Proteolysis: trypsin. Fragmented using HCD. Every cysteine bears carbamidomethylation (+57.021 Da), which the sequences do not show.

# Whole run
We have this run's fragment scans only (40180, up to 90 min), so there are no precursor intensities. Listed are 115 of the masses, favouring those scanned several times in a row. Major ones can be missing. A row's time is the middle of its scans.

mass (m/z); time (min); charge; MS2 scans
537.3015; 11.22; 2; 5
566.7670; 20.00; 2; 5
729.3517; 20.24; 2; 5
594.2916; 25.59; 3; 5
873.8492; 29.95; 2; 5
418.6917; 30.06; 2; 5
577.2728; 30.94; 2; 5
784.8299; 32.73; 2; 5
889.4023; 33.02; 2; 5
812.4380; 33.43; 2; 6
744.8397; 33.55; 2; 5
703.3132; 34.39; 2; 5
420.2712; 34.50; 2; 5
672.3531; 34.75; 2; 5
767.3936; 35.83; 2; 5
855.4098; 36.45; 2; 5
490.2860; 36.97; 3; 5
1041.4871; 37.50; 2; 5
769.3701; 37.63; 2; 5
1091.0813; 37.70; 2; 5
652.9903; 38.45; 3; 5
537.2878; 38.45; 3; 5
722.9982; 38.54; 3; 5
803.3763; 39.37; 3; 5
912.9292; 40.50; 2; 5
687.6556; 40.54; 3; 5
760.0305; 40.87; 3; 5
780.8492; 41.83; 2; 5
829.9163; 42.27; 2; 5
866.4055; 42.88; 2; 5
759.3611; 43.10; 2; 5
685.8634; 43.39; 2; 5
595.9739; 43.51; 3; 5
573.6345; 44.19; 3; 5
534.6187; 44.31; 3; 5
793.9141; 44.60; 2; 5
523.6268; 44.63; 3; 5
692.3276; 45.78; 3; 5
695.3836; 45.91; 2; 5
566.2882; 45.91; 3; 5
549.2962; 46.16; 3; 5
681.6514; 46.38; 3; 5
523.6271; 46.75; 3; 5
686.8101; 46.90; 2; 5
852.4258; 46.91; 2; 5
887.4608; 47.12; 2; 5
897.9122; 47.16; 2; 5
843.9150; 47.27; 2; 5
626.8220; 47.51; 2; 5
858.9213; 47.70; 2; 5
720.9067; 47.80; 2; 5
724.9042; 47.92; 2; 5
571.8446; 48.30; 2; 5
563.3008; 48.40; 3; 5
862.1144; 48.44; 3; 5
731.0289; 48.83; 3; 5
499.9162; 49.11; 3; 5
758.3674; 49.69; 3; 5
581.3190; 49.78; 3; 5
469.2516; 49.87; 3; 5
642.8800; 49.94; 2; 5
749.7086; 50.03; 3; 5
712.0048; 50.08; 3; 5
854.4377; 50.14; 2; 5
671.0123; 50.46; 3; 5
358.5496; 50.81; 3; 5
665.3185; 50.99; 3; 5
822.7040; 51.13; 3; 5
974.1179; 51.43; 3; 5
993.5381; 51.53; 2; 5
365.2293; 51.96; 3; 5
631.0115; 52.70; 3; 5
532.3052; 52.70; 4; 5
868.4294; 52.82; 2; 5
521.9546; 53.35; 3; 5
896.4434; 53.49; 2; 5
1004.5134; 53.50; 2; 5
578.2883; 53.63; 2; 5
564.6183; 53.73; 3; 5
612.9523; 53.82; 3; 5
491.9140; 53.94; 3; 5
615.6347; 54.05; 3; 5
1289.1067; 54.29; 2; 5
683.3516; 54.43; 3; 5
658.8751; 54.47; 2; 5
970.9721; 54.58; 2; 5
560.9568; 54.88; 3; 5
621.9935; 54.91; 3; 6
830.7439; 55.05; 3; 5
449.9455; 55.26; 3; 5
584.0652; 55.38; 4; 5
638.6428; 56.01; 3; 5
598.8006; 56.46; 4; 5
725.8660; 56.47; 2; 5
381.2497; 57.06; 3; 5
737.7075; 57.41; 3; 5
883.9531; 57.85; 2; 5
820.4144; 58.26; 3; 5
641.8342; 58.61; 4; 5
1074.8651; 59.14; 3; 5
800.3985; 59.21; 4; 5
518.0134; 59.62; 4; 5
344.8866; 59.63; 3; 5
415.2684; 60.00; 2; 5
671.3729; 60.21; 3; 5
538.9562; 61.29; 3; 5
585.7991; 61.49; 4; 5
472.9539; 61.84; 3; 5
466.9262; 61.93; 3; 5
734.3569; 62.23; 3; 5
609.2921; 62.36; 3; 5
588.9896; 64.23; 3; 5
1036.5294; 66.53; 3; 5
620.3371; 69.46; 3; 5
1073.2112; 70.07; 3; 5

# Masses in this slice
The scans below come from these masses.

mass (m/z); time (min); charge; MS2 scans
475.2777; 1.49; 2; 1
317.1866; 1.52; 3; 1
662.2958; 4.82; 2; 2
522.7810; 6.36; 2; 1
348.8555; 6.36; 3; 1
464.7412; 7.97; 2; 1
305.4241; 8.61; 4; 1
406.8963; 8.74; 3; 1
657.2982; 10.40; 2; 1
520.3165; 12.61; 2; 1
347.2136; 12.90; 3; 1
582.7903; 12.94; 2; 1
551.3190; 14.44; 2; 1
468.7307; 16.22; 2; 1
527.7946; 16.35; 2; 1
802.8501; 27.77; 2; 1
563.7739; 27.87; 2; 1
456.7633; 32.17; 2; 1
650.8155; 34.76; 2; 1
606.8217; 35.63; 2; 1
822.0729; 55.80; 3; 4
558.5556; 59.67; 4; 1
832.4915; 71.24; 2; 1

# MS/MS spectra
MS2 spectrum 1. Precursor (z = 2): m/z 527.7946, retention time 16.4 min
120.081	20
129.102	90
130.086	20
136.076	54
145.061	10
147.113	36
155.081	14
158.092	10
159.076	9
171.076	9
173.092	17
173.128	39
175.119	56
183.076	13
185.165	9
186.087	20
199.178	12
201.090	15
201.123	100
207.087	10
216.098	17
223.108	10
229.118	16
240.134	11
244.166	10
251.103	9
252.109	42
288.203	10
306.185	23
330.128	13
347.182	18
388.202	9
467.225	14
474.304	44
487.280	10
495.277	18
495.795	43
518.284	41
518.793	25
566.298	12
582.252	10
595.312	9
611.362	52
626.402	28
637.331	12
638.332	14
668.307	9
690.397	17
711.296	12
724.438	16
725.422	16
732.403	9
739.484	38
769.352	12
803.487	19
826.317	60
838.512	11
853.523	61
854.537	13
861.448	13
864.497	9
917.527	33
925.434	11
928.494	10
Top hit: HNIGM(+15.99)VVIR (almost certain)
Matched peaks:
158.092	y1-NH3
175.119	y1
252.109	b2
288.203	y2
347.182	b3-H2O
495.795	p-CH4SO++
518.793	p-H2O++
626.402	y6-CH4SO
690.397	y6
739.484	y7-CH4SO
803.487	y7
853.523	y8-CH4SO
917.527	y8

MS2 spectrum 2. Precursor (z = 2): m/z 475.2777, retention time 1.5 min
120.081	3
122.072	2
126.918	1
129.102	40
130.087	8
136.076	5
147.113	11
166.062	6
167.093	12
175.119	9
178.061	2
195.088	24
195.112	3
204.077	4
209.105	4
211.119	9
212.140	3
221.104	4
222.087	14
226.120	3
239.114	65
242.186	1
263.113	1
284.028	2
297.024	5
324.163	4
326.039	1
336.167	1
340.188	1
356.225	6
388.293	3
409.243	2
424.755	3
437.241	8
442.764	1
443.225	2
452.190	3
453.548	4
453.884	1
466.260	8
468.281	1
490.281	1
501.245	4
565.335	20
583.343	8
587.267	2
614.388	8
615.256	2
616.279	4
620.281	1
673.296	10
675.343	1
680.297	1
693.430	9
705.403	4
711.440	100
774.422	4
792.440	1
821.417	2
Top hit: THPPELKK (almost certain)
Matched peaks:
129.102	y1-H2O
130.087	y1-NH3
147.113	y1
195.112	int PP
211.119	a2
221.104	b2-H2O
239.114	b2
242.186	int LK
336.167	b3
340.188	int PEL
356.225	y6++
388.293	y3
424.755	y7++
437.241	int PPEL
468.281	int PELK
565.335	int PPELK
614.388	y5
675.343	b6
693.430	y6-H2O
711.440	y6

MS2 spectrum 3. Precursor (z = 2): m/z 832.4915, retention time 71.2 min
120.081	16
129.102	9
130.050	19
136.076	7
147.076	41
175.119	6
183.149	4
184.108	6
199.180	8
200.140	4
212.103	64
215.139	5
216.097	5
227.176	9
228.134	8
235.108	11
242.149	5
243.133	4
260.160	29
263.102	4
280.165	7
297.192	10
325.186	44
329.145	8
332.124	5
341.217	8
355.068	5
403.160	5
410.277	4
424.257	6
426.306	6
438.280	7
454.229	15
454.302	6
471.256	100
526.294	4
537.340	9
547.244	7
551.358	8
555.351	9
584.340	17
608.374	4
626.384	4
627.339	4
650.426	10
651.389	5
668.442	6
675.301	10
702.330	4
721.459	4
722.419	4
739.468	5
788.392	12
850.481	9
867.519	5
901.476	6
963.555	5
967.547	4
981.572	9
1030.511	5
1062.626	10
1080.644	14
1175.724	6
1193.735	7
Top hit: LLAGVTIAQGGVLPNIQ (almost certain)
Matched peaks:
130.050	y1-NH3
147.076	y1
184.108	int PN-CO
199.180	a2
200.140	int NI-CO
212.103	int PN
215.139	int TI
227.176	b2
228.134	int NI
242.149	y2-H2O
243.133	y2-NH3
260.160	y2
325.186	int LPN
341.217	int LAGV
424.257	int VLPN
426.306	a5
454.229	y4-NH3
454.302	b5
471.256	y4
537.340	b6-H2O
555.351	b6
584.340	y5
650.426	b7-H2O
668.442	b7
721.459	b8-H2O
739.468	b8
963.555	b11-H2O
981.572	b11
1062.626	b12-H2O
1080.644	b12
1175.724	b13-H2O
1193.735	b13

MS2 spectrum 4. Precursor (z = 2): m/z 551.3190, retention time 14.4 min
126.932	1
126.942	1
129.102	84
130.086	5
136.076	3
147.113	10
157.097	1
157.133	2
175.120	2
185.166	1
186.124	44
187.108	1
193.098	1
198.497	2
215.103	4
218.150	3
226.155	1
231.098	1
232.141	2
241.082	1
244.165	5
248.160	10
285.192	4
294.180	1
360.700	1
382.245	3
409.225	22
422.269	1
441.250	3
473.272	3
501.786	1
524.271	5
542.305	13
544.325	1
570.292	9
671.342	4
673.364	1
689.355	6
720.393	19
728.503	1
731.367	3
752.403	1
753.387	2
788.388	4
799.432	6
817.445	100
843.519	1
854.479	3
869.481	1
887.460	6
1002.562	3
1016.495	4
Top hit: VGKPPVFETK (almost certain)
Matched peaks:
129.102	a2
130.086	y1-NH3
147.113	y1
157.097	b2
186.124	int GK
226.155	int KP
231.098	int ET
248.160	y2
285.192	b3
294.180	int PPV
360.700	y6++
382.245	b4
409.225	y7++
441.250	int PPVF
473.272	y8++
501.786	y9++
524.271	y4
570.292	int PPVFE
671.342	int PPVFET
720.393	y6
799.432	y7-H2O
817.445	y7
854.479	b8
1002.562	y9

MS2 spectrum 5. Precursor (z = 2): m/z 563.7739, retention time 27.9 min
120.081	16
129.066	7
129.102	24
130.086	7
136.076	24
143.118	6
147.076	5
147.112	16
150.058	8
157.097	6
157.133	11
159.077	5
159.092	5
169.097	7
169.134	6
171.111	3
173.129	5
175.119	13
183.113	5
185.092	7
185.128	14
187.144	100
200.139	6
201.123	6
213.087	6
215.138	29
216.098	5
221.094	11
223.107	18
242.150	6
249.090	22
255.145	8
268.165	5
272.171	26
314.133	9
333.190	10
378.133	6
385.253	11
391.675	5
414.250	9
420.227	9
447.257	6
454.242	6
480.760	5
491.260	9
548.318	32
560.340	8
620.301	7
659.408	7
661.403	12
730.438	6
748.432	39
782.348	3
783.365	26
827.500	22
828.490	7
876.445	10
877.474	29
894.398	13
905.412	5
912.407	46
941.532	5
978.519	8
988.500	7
Top hit: TLEYEASWK (almost certain)
Matched peaks:
129.102	y1-H2O
130.086	y1-NH3
136.076	imm(Y)
147.112	y1
159.092	imm(W)
187.144	a2
215.138	b2
333.190	y2
420.227	y3
491.260	y4
620.301	y5
783.365	y6
894.398	y7-H2O
912.407	y7

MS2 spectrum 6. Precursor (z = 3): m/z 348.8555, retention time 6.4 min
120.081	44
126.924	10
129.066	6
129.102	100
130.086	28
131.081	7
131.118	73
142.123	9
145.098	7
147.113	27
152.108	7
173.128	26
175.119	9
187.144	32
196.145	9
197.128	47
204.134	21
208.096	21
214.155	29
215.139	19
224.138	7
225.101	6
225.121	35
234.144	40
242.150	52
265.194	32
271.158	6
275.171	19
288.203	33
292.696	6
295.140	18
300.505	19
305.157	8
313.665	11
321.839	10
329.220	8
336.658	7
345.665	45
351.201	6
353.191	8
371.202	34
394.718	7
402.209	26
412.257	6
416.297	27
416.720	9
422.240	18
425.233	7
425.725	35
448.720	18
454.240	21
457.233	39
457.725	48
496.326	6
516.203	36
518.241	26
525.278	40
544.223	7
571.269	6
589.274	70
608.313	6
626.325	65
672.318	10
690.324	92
Top hit: LQLTAM(+15.99)HSK (almost certain)
Matched peaks:
129.102	y1-H2O
130.086	y1-NH3
147.113	y1
187.144	int LT-CO
197.128	int LT-H2O
214.155	a2
215.139	int LT
224.138	b2-H2O
225.121	b2-NH3
234.144	y2
242.150	b2
295.140	y5++
313.665	y6-CH4SO++
336.658	y6-H2O++
345.665	y6++
353.191	y3-H2O
371.202	y3
402.209	y7++
454.240	y4-CH4SO
457.233	y8-H2O++
457.725	y8-NH3++
518.241	y4
525.278	y5-CH4SO
571.269	y5-H2O
589.274	y5
626.325	y6-CH4SO
672.318	y6-H2O
690.324	y6

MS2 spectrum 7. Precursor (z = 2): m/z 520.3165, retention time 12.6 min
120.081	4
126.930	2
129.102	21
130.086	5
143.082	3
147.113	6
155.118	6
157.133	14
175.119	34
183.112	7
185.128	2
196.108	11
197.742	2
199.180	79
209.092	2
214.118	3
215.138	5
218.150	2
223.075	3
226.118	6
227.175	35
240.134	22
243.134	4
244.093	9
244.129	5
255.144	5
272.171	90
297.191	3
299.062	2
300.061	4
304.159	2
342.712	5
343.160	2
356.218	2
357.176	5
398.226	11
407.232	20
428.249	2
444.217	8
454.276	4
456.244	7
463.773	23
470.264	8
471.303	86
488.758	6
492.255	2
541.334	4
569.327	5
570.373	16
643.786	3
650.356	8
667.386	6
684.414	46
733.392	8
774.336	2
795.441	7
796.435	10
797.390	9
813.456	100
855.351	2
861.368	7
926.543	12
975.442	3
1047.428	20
Top hit: LLENVPAKR (almost certain)
Matched peaks:
175.119	y1
199.180	a2
214.118	int NV
215.138	int LE-CO
227.175	b2
243.134	int LE
244.093	int EN
297.191	int PAK
342.712	y6++
343.160	int ENV
356.218	b3
357.176	int LEN
398.226	y7-H2O++
407.232	y7++
454.276	y4-NH3
456.244	int LENV
463.773	y8++
470.264	b4
471.303	y4
541.334	a5
569.327	b5
570.373	y5
667.386	y6-NH3
684.414	y6
795.441	y7-H2O
796.435	y7-NH3
813.456	y7
926.543	y8

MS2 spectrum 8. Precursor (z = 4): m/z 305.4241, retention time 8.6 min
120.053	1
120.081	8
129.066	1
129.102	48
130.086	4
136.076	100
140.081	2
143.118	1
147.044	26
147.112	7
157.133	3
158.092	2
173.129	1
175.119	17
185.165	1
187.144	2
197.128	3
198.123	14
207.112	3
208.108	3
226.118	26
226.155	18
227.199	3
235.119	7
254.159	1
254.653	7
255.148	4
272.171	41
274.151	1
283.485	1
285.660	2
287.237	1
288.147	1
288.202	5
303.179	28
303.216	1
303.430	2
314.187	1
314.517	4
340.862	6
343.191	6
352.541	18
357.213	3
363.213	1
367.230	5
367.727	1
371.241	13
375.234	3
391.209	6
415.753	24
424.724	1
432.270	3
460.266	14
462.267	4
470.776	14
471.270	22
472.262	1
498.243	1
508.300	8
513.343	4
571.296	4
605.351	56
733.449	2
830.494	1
Top hit: YPQPKPHVPR (almost certain)
Matched peaks:
136.076	imm(Y)
158.092	y1-NH3
175.119	y1
197.128	int VP
198.123	int PQ-CO
226.118	int PQ
226.155	int PK
235.119	int PH
254.159	y2-H2O
254.653	y4++
255.148	y2-NH3
272.171	y2
283.485	b7+++
303.179	y5++
352.541	y9+++
363.213	int KPH
367.230	y6++
371.241	y3
415.753	y7++
424.724	b7++
460.266	int PKPH
471.270	y8-NH3++
508.300	y4
605.351	y5
733.449	y6
830.494	y7

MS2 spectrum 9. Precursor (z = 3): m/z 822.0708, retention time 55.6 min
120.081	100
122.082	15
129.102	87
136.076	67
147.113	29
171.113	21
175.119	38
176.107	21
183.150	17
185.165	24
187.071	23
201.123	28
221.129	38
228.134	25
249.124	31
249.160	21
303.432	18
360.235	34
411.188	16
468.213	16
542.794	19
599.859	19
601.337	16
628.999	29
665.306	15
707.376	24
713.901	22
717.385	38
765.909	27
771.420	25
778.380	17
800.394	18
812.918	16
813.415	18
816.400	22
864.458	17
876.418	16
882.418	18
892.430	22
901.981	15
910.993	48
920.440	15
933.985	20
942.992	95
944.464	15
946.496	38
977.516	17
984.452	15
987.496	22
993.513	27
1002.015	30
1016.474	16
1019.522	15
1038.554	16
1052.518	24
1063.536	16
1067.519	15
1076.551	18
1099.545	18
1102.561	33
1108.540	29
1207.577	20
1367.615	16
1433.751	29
Top hit: none found

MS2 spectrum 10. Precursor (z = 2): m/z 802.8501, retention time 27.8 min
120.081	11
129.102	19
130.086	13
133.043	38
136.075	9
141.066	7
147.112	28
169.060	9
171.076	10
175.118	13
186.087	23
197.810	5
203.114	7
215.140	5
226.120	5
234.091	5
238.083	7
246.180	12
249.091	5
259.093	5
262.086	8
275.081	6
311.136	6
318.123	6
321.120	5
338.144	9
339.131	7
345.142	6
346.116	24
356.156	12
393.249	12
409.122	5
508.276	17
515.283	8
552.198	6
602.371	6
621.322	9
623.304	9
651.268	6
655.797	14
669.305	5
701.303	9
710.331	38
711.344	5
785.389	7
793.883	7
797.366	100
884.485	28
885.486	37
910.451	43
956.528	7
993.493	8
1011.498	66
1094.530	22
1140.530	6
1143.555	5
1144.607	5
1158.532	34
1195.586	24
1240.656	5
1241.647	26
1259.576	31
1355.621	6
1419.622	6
Top hit: ANCTM(+15.99)TLSSDDFVK (more likely than not)
Matched peaks:
120.081	imm(F)
129.102	y1-H2O
130.086	y1-NH3
133.043	imm(C(cam))
147.112	y1
169.060	b2-NH3
186.087	b2
215.140	int TL
234.091	int CT-CO
246.180	y2
249.091	int TM(+15.99)
262.086	int CT
275.081	int NC
318.123	a3
346.116	b3
393.249	y3
409.122	int CTM(+15.99)
508.276	y4
623.304	y5
701.303	y12-H2O++
710.331	y6
797.366	y7
910.451	y8
993.493	y9-H2O
1011.498	y9
1094.530	y10-CH4SO
1140.530	y10-H2O
1158.532	y10
1195.586	y11-CH4SO
1259.576	y11
1419.622	y12

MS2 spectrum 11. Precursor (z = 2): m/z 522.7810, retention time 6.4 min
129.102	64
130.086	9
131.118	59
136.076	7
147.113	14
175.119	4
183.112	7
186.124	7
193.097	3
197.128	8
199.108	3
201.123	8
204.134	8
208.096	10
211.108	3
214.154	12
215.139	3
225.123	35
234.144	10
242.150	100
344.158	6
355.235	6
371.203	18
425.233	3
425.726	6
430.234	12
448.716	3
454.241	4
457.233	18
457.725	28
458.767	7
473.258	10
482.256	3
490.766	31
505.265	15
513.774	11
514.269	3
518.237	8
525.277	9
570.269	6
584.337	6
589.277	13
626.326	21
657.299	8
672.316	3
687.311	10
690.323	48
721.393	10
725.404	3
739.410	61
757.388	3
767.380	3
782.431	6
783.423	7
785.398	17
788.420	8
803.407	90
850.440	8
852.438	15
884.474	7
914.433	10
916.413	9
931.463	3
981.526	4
The same neutral mass as scan 6, at another charge and at about the same time. Recurring here: that scan's b2, y1, y2, y3, y4, y5 and y6.
Top hit: LQLTAM(+15.99)HSK (almost certain)
Matched peaks:
129.102	y1-H2O
130.086	y1-NH3
147.113	y1
197.128	int LT-H2O
214.154	a2
215.139	int LT
225.123	b2-NH3
234.144	y2
242.150	b2
355.235	b3
371.203	y3
454.241	y4-CH4SO
457.233	y8-H2O++
457.725	y8-NH3++
513.774	p-H2O++
514.269	p-NH3++
518.237	y4
525.277	y5-CH4SO
589.277	y5
626.326	y6-CH4SO
672.316	y6-H2O
690.323	y6
739.410	y7-CH4SO
785.398	y7-H2O
803.407	y7
914.433	y8-NH3
931.463	y8

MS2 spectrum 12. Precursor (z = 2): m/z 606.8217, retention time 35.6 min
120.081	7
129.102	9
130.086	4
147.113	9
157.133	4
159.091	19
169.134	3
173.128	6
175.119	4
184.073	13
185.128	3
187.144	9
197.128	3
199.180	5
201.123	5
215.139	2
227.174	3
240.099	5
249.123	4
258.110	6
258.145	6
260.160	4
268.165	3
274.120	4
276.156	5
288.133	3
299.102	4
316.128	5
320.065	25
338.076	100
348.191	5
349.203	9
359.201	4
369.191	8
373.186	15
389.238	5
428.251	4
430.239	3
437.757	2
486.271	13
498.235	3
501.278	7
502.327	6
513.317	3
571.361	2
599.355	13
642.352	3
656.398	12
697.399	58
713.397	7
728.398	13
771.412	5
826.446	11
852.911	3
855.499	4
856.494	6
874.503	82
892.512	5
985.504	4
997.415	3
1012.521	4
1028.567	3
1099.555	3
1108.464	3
Top hit: LSWEPVAAPSR (almost certain)
Matched peaks:
159.091	imm(W)
173.128	a2
175.119	y1
201.123	b2
268.165	int PVA
349.203	y7++
359.201	y3
369.191	b3-H2O
430.239	y4
498.235	b4-H2O
501.278	y5
697.399	y7
826.446	y8
1012.521	y9
1099.555	y10

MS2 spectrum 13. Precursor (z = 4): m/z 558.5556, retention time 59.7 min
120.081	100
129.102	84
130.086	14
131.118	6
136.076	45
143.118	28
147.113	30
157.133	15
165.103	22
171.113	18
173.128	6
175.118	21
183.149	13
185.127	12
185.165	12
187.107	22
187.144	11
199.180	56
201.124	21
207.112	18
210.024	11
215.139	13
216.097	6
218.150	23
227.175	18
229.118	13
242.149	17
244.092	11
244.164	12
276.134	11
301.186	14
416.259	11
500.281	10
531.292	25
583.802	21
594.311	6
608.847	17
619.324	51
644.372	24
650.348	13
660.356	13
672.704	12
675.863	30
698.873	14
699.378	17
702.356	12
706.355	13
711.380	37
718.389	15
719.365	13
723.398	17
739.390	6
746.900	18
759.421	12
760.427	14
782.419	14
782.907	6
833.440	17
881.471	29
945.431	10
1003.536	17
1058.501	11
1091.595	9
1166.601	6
Top hit: IINEPTAAAIAYGLDKKEGEK (almost certain)
Matched peaks:
129.102	y1-H2O
130.086	y1-NH3
136.076	imm(Y)
147.113	y1
199.180	a2
227.175	b2
583.802	y10++
619.324	y11++
650.348	b6-H2O
675.863	y12++
711.380	y13++
739.390	b7
746.900	y14++
782.419	y15++
833.440	y7
881.471	b9
1003.536	y9
1166.601	y10

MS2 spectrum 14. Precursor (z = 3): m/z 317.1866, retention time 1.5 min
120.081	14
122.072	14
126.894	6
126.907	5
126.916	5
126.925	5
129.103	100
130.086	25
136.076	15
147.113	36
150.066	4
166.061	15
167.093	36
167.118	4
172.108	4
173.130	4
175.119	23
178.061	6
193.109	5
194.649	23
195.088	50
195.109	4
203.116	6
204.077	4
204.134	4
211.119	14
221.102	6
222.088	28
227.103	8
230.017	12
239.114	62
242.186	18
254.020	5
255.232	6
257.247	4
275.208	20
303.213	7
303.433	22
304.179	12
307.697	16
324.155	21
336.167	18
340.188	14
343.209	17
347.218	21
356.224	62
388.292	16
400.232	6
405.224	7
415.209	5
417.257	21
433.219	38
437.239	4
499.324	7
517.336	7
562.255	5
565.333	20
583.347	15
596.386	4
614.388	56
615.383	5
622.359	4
Same neutral mass as scan 2, in a different charge state and at about the same time. The peaks in common include that scan's b2, b3, y1, y3, y5 and y6++.
Top hit: THPPELKK (almost certain)
Matched peaks:
129.103	y1-H2O
130.086	y1-NH3
147.113	y1
194.649	y3++
211.119	a2
221.102	b2-H2O
227.103	int PE
239.114	b2
242.186	int LK
275.208	y2
307.697	y5++
324.155	int PPE
336.167	b3
340.188	int PEL
347.218	y6-H2O++
356.224	y6++
388.292	y3
405.224	a4
415.209	b4-H2O
433.219	b4
437.239	int PPEL
499.324	y4-H2O
517.336	y4
565.333	int PPELK
614.388	y5

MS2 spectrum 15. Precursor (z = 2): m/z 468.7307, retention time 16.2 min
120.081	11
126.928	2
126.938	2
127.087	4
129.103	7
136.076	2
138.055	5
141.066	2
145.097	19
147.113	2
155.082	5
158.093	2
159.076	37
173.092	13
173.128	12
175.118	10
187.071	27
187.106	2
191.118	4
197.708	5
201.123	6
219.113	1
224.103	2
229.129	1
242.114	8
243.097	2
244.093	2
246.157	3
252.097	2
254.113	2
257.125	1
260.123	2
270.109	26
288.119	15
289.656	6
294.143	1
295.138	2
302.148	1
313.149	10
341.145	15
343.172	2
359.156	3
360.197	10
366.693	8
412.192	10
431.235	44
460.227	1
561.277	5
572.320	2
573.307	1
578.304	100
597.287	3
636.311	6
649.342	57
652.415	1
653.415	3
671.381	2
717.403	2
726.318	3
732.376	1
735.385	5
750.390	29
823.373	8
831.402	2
Top hit: DATAFANAR (almost certain)
Matched peaks:
120.081	imm(F)
145.097	int AT-CO
155.082	int AT-H2O
158.093	y1-NH3
159.076	a2
173.092	int AT
175.118	y1
187.071	b2
191.118	int AF-CO
219.113	int AF
229.129	y2-NH3
246.157	y2
257.125	int ANA
260.123	a3
270.109	b3-H2O
288.119	b3
289.656	y5++
341.145	b4-H2O
343.172	y3-NH3
359.156	b4
360.197	y3
366.693	y7-H2O++
431.235	y4
561.277	y5-NH3
578.304	y5
649.342	y6
732.376	y7-H2O
750.390	y7

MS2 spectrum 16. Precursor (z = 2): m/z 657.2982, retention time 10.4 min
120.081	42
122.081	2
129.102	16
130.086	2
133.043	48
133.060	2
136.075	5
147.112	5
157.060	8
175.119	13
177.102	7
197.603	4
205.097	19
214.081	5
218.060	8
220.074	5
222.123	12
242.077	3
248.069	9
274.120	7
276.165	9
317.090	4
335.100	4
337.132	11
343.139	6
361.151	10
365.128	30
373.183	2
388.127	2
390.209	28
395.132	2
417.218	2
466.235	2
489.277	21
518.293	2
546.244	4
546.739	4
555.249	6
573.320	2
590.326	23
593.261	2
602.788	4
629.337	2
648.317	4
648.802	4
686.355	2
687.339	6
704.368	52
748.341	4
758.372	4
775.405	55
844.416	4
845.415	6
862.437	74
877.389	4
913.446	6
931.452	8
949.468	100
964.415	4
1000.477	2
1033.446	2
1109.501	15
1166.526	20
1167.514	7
Top hit: FGCSSANTVNTR (almost certain)
Matched peaks:
120.081	imm(F)
133.043	imm(C(cam))
175.119	y1
177.102	a2
205.097	b2
218.060	int GC
220.074	int CS-CO
248.069	int CS
276.165	y2
317.090	int CSS-H2O
335.100	int CSS
337.132	a3
365.128	b3
373.183	y3-NH3
390.209	y3
466.235	y9-H2O++
489.277	y4
546.244	y10-H2O++
546.739	y10-NH3++
555.249	y10++
590.326	y5
686.355	y6-H2O
687.339	y6-NH3
704.368	y6
758.372	y7-NH3
775.405	y7
845.415	y8-NH3
862.437	y8
931.452	y9-H2O
949.468	y9
1109.501	y10
1166.526	y11

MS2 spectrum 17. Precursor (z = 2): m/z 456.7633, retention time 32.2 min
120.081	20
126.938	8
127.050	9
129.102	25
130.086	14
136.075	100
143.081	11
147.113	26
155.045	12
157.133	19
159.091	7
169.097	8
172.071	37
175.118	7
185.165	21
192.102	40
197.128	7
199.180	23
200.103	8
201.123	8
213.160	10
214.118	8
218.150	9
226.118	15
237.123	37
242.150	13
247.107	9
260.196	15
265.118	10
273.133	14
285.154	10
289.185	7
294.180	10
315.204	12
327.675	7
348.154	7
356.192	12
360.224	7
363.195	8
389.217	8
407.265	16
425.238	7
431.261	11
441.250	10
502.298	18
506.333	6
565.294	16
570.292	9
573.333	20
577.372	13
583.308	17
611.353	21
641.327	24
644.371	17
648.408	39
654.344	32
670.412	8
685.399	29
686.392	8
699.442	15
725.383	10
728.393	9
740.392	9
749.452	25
Top hit: YTAAVFLK (almost certain)
Matched peaks:
120.081	imm(F)
129.102	y1-H2O
130.086	y1-NH3
136.075	imm(Y)
147.113	y1
237.123	a2
242.150	int AAV
247.107	b2-H2O
260.196	y2
265.118	b2
289.185	y5++
389.217	int AAVF
407.265	y3
506.333	y4
577.372	y5
648.408	y6
749.452	y7
Likely also present: GNVAEFFK, charge 2, m/z 456.23; its peaks: b2 172.071, y2 294.180, y3 441.250, y4 570.292, y5 641.327, y6 740.392

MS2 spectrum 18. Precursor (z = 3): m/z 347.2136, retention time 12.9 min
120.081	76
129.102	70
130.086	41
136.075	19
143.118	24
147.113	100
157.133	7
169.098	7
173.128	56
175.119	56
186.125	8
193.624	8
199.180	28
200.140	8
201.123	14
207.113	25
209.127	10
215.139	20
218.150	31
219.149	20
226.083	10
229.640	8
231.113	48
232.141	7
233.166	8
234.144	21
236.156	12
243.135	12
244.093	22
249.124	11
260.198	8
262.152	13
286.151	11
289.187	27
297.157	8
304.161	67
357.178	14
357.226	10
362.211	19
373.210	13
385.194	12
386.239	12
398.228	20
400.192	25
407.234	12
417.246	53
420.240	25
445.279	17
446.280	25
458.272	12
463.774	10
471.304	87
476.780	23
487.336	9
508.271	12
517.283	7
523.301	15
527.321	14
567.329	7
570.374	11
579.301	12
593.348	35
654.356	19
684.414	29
The same neutral mass as scan 7, in a different charge state and at about the same time. Recurring here: scan 7's y1, y4, y5, y6, y7++ and y8++.
Top hit: LLENVPAKR (almost certain)
Matched peaks:
175.119	y1
199.180	a2
236.156	y4++
357.226	y3-NH3
398.228	y7-H2O++
407.234	y7++
463.774	y8++
471.304	y4
570.374	y5
684.414	y6

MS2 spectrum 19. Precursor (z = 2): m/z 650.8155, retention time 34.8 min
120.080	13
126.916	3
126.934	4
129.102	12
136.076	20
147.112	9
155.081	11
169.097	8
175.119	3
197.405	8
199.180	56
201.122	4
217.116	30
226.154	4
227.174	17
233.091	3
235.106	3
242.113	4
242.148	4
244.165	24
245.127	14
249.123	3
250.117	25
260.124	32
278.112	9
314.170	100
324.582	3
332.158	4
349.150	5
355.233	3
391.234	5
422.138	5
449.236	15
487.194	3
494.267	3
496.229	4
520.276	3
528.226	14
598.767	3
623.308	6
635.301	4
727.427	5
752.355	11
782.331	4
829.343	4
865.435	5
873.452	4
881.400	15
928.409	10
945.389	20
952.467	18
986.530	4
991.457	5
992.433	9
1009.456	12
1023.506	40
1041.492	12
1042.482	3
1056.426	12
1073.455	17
Top hit: NYASLEETFAR (highly likely)
Matched peaks:
120.080	imm(F)
136.076	imm(Y)
175.119	y1
250.117	a2
278.112	b2
349.150	b3
494.267	y4
623.308	y5
752.355	y6
865.435	y7
952.467	y8
1023.506	y9
Likely also present: LIQYM(+15.99)DEFPK, charge 2, m/z 650.32; its peaks: y1 147.112, b2 227.174, y2 244.165, b3 355.233, y3 391.234, y4 520.276, y5 635.301, y6 782.331, y8 1073.455

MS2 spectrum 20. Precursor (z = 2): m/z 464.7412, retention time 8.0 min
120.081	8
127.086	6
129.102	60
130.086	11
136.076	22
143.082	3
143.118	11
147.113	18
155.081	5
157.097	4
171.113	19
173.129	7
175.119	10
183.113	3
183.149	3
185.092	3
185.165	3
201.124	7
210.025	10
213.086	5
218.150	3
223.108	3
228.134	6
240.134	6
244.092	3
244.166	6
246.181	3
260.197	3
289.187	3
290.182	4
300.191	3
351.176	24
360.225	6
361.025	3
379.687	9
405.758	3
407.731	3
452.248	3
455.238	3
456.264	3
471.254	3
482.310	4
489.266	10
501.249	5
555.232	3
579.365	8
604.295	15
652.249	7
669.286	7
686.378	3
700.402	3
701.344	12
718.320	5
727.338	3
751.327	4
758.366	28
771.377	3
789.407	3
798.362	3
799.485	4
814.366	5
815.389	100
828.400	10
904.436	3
Top hit: IGGPDENVK (almost certain)
Matched peaks:
127.086	int GP-CO
129.102	y1-H2O
130.086	y1-NH3
143.118	a2
147.113	y1
155.081	int GP
171.113	b2
185.092	int PD-CO
213.086	int PD
228.134	b3
244.092	int EN
246.181	y2
351.176	y6++
360.225	y3
379.687	y7++
471.254	y4-H2O
489.266	y4
604.295	y5
701.344	y6
758.366	y7
798.362	y8-NH3
815.389	y8

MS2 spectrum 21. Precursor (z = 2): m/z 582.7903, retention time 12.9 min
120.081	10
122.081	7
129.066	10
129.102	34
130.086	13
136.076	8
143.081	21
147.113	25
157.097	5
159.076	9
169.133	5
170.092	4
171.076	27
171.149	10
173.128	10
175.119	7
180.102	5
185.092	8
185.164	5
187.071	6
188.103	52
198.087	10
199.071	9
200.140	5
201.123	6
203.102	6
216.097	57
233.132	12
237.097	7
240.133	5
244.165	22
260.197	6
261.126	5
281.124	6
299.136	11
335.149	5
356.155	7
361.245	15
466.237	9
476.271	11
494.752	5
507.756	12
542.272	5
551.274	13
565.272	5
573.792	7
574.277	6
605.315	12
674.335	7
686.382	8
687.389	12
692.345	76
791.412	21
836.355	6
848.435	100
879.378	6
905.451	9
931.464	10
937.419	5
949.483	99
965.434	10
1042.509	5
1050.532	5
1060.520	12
Top hit: NTTGVSEDTLK (almost certain)
Matched peaks:
129.102	y1-H2O
130.086	y1-NH3
147.113	y1
157.097	int GV
159.076	int TG
185.092	int TT-H2O
188.103	a2
198.087	b2-H2O
199.071	b2-NH3
203.102	int TT
216.097	b2
260.197	y2
299.136	b3-H2O
356.155	b4-H2O
361.245	y3
466.237	y9-H2O++
476.271	y4
574.277	p-NH3++
605.315	y5
674.335	y6-H2O
692.345	y6
791.412	y7
848.435	y8
931.464	y9-H2O
949.483	y9
1050.532	y10

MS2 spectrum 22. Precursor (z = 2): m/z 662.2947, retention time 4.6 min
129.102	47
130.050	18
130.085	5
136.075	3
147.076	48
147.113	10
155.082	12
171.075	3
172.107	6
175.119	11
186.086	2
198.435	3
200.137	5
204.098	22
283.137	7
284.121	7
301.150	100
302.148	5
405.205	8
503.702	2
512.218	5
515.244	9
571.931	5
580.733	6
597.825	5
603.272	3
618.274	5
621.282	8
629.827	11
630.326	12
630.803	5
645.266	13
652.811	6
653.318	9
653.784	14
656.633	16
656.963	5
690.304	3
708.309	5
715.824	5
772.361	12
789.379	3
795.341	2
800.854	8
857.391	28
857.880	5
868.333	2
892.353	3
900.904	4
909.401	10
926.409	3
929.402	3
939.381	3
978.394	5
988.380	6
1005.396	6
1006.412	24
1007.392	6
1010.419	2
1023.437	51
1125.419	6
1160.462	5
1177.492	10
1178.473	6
Top hit: KFESESSNNPGQ (almost certain)
Matched peaks:
130.050	y1-NH3
147.076	y1
155.082	int PG
186.086	y2-H2O
204.098	y2
283.137	y3-H2O
284.121	y3-NH3
301.150	y3
405.205	b3
503.702	b9-NH3++
512.218	b9++
580.733	b11-NH3++
603.272	b5-H2O
621.282	b5
653.784	p-NH3++
690.304	b6-H2O
708.309	b6
795.341	b7
892.353	b8-NH3
909.401	b8
1006.412	b9-NH3
1023.437	b9
1160.462	b11-NH3
1177.492	b11
1178.473	y11-NH3

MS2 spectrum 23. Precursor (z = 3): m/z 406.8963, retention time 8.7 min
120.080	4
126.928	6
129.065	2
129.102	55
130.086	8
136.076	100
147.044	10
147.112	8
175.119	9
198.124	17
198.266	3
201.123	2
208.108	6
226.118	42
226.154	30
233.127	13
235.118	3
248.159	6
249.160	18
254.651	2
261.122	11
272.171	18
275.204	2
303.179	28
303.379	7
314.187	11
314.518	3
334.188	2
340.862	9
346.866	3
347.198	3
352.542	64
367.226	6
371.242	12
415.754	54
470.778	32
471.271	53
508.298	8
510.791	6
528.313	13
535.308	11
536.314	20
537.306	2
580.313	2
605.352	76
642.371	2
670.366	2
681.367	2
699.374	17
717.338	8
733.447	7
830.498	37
The same neutral mass as scan 8, in a different charge state and at about the same time. The peaks in common include scan 8's y4++, y5, y5++, y6, y6++, y7, y7++ and y9+++.
Top hit: YPQPKPHVPR (almost certain)
Matched peaks:
136.076	imm(Y)
175.119	y1
198.124	int PQ-CO
226.118	int PQ
226.154	int PK
233.127	a2
235.118	int PH
254.651	y4++
261.122	b2
272.171	y2
303.179	y5++
334.188	int PHV
352.542	y9+++
367.226	y6++
371.242	y3
415.754	y7++
471.271	y8-NH3++
508.298	y4
528.313	y9++
605.352	y5
733.447	y6
830.498	y7

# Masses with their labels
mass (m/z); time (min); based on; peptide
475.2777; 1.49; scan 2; THPPELKK
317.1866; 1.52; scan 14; THPPELKK
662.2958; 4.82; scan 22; KFESESSNNPGQ
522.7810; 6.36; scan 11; LQLTAM(+15.99)HSK
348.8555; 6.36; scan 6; LQLTAM(+15.99)HSK
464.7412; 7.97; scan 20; IGGPDENVK
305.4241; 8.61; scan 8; YPQPKPHVPR
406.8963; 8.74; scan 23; YPQPKPHVPR
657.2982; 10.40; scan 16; FGCSSANTVNTR
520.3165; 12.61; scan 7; LLENVPAKR
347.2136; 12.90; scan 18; LLENVPAKR
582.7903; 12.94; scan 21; NTTGVSEDTLK
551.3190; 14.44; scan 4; VGKPPVFETK
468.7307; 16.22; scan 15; DATAFANAR
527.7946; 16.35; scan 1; HNIGM(+15.99)VVIR
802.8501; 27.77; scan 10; ANCTM(+15.99)TLSSDDFVK (uncertain)
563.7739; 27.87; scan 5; TLEYEASWK
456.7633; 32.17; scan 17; YTAAVFLK
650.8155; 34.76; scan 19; NYASLEETFAR
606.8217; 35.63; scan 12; LSWEPVAAPSR
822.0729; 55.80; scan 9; unknown
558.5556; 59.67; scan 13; IINEPTAAAIAYGLDKKEGEK
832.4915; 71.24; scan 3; LLAGVTIAQGGVLPNIQ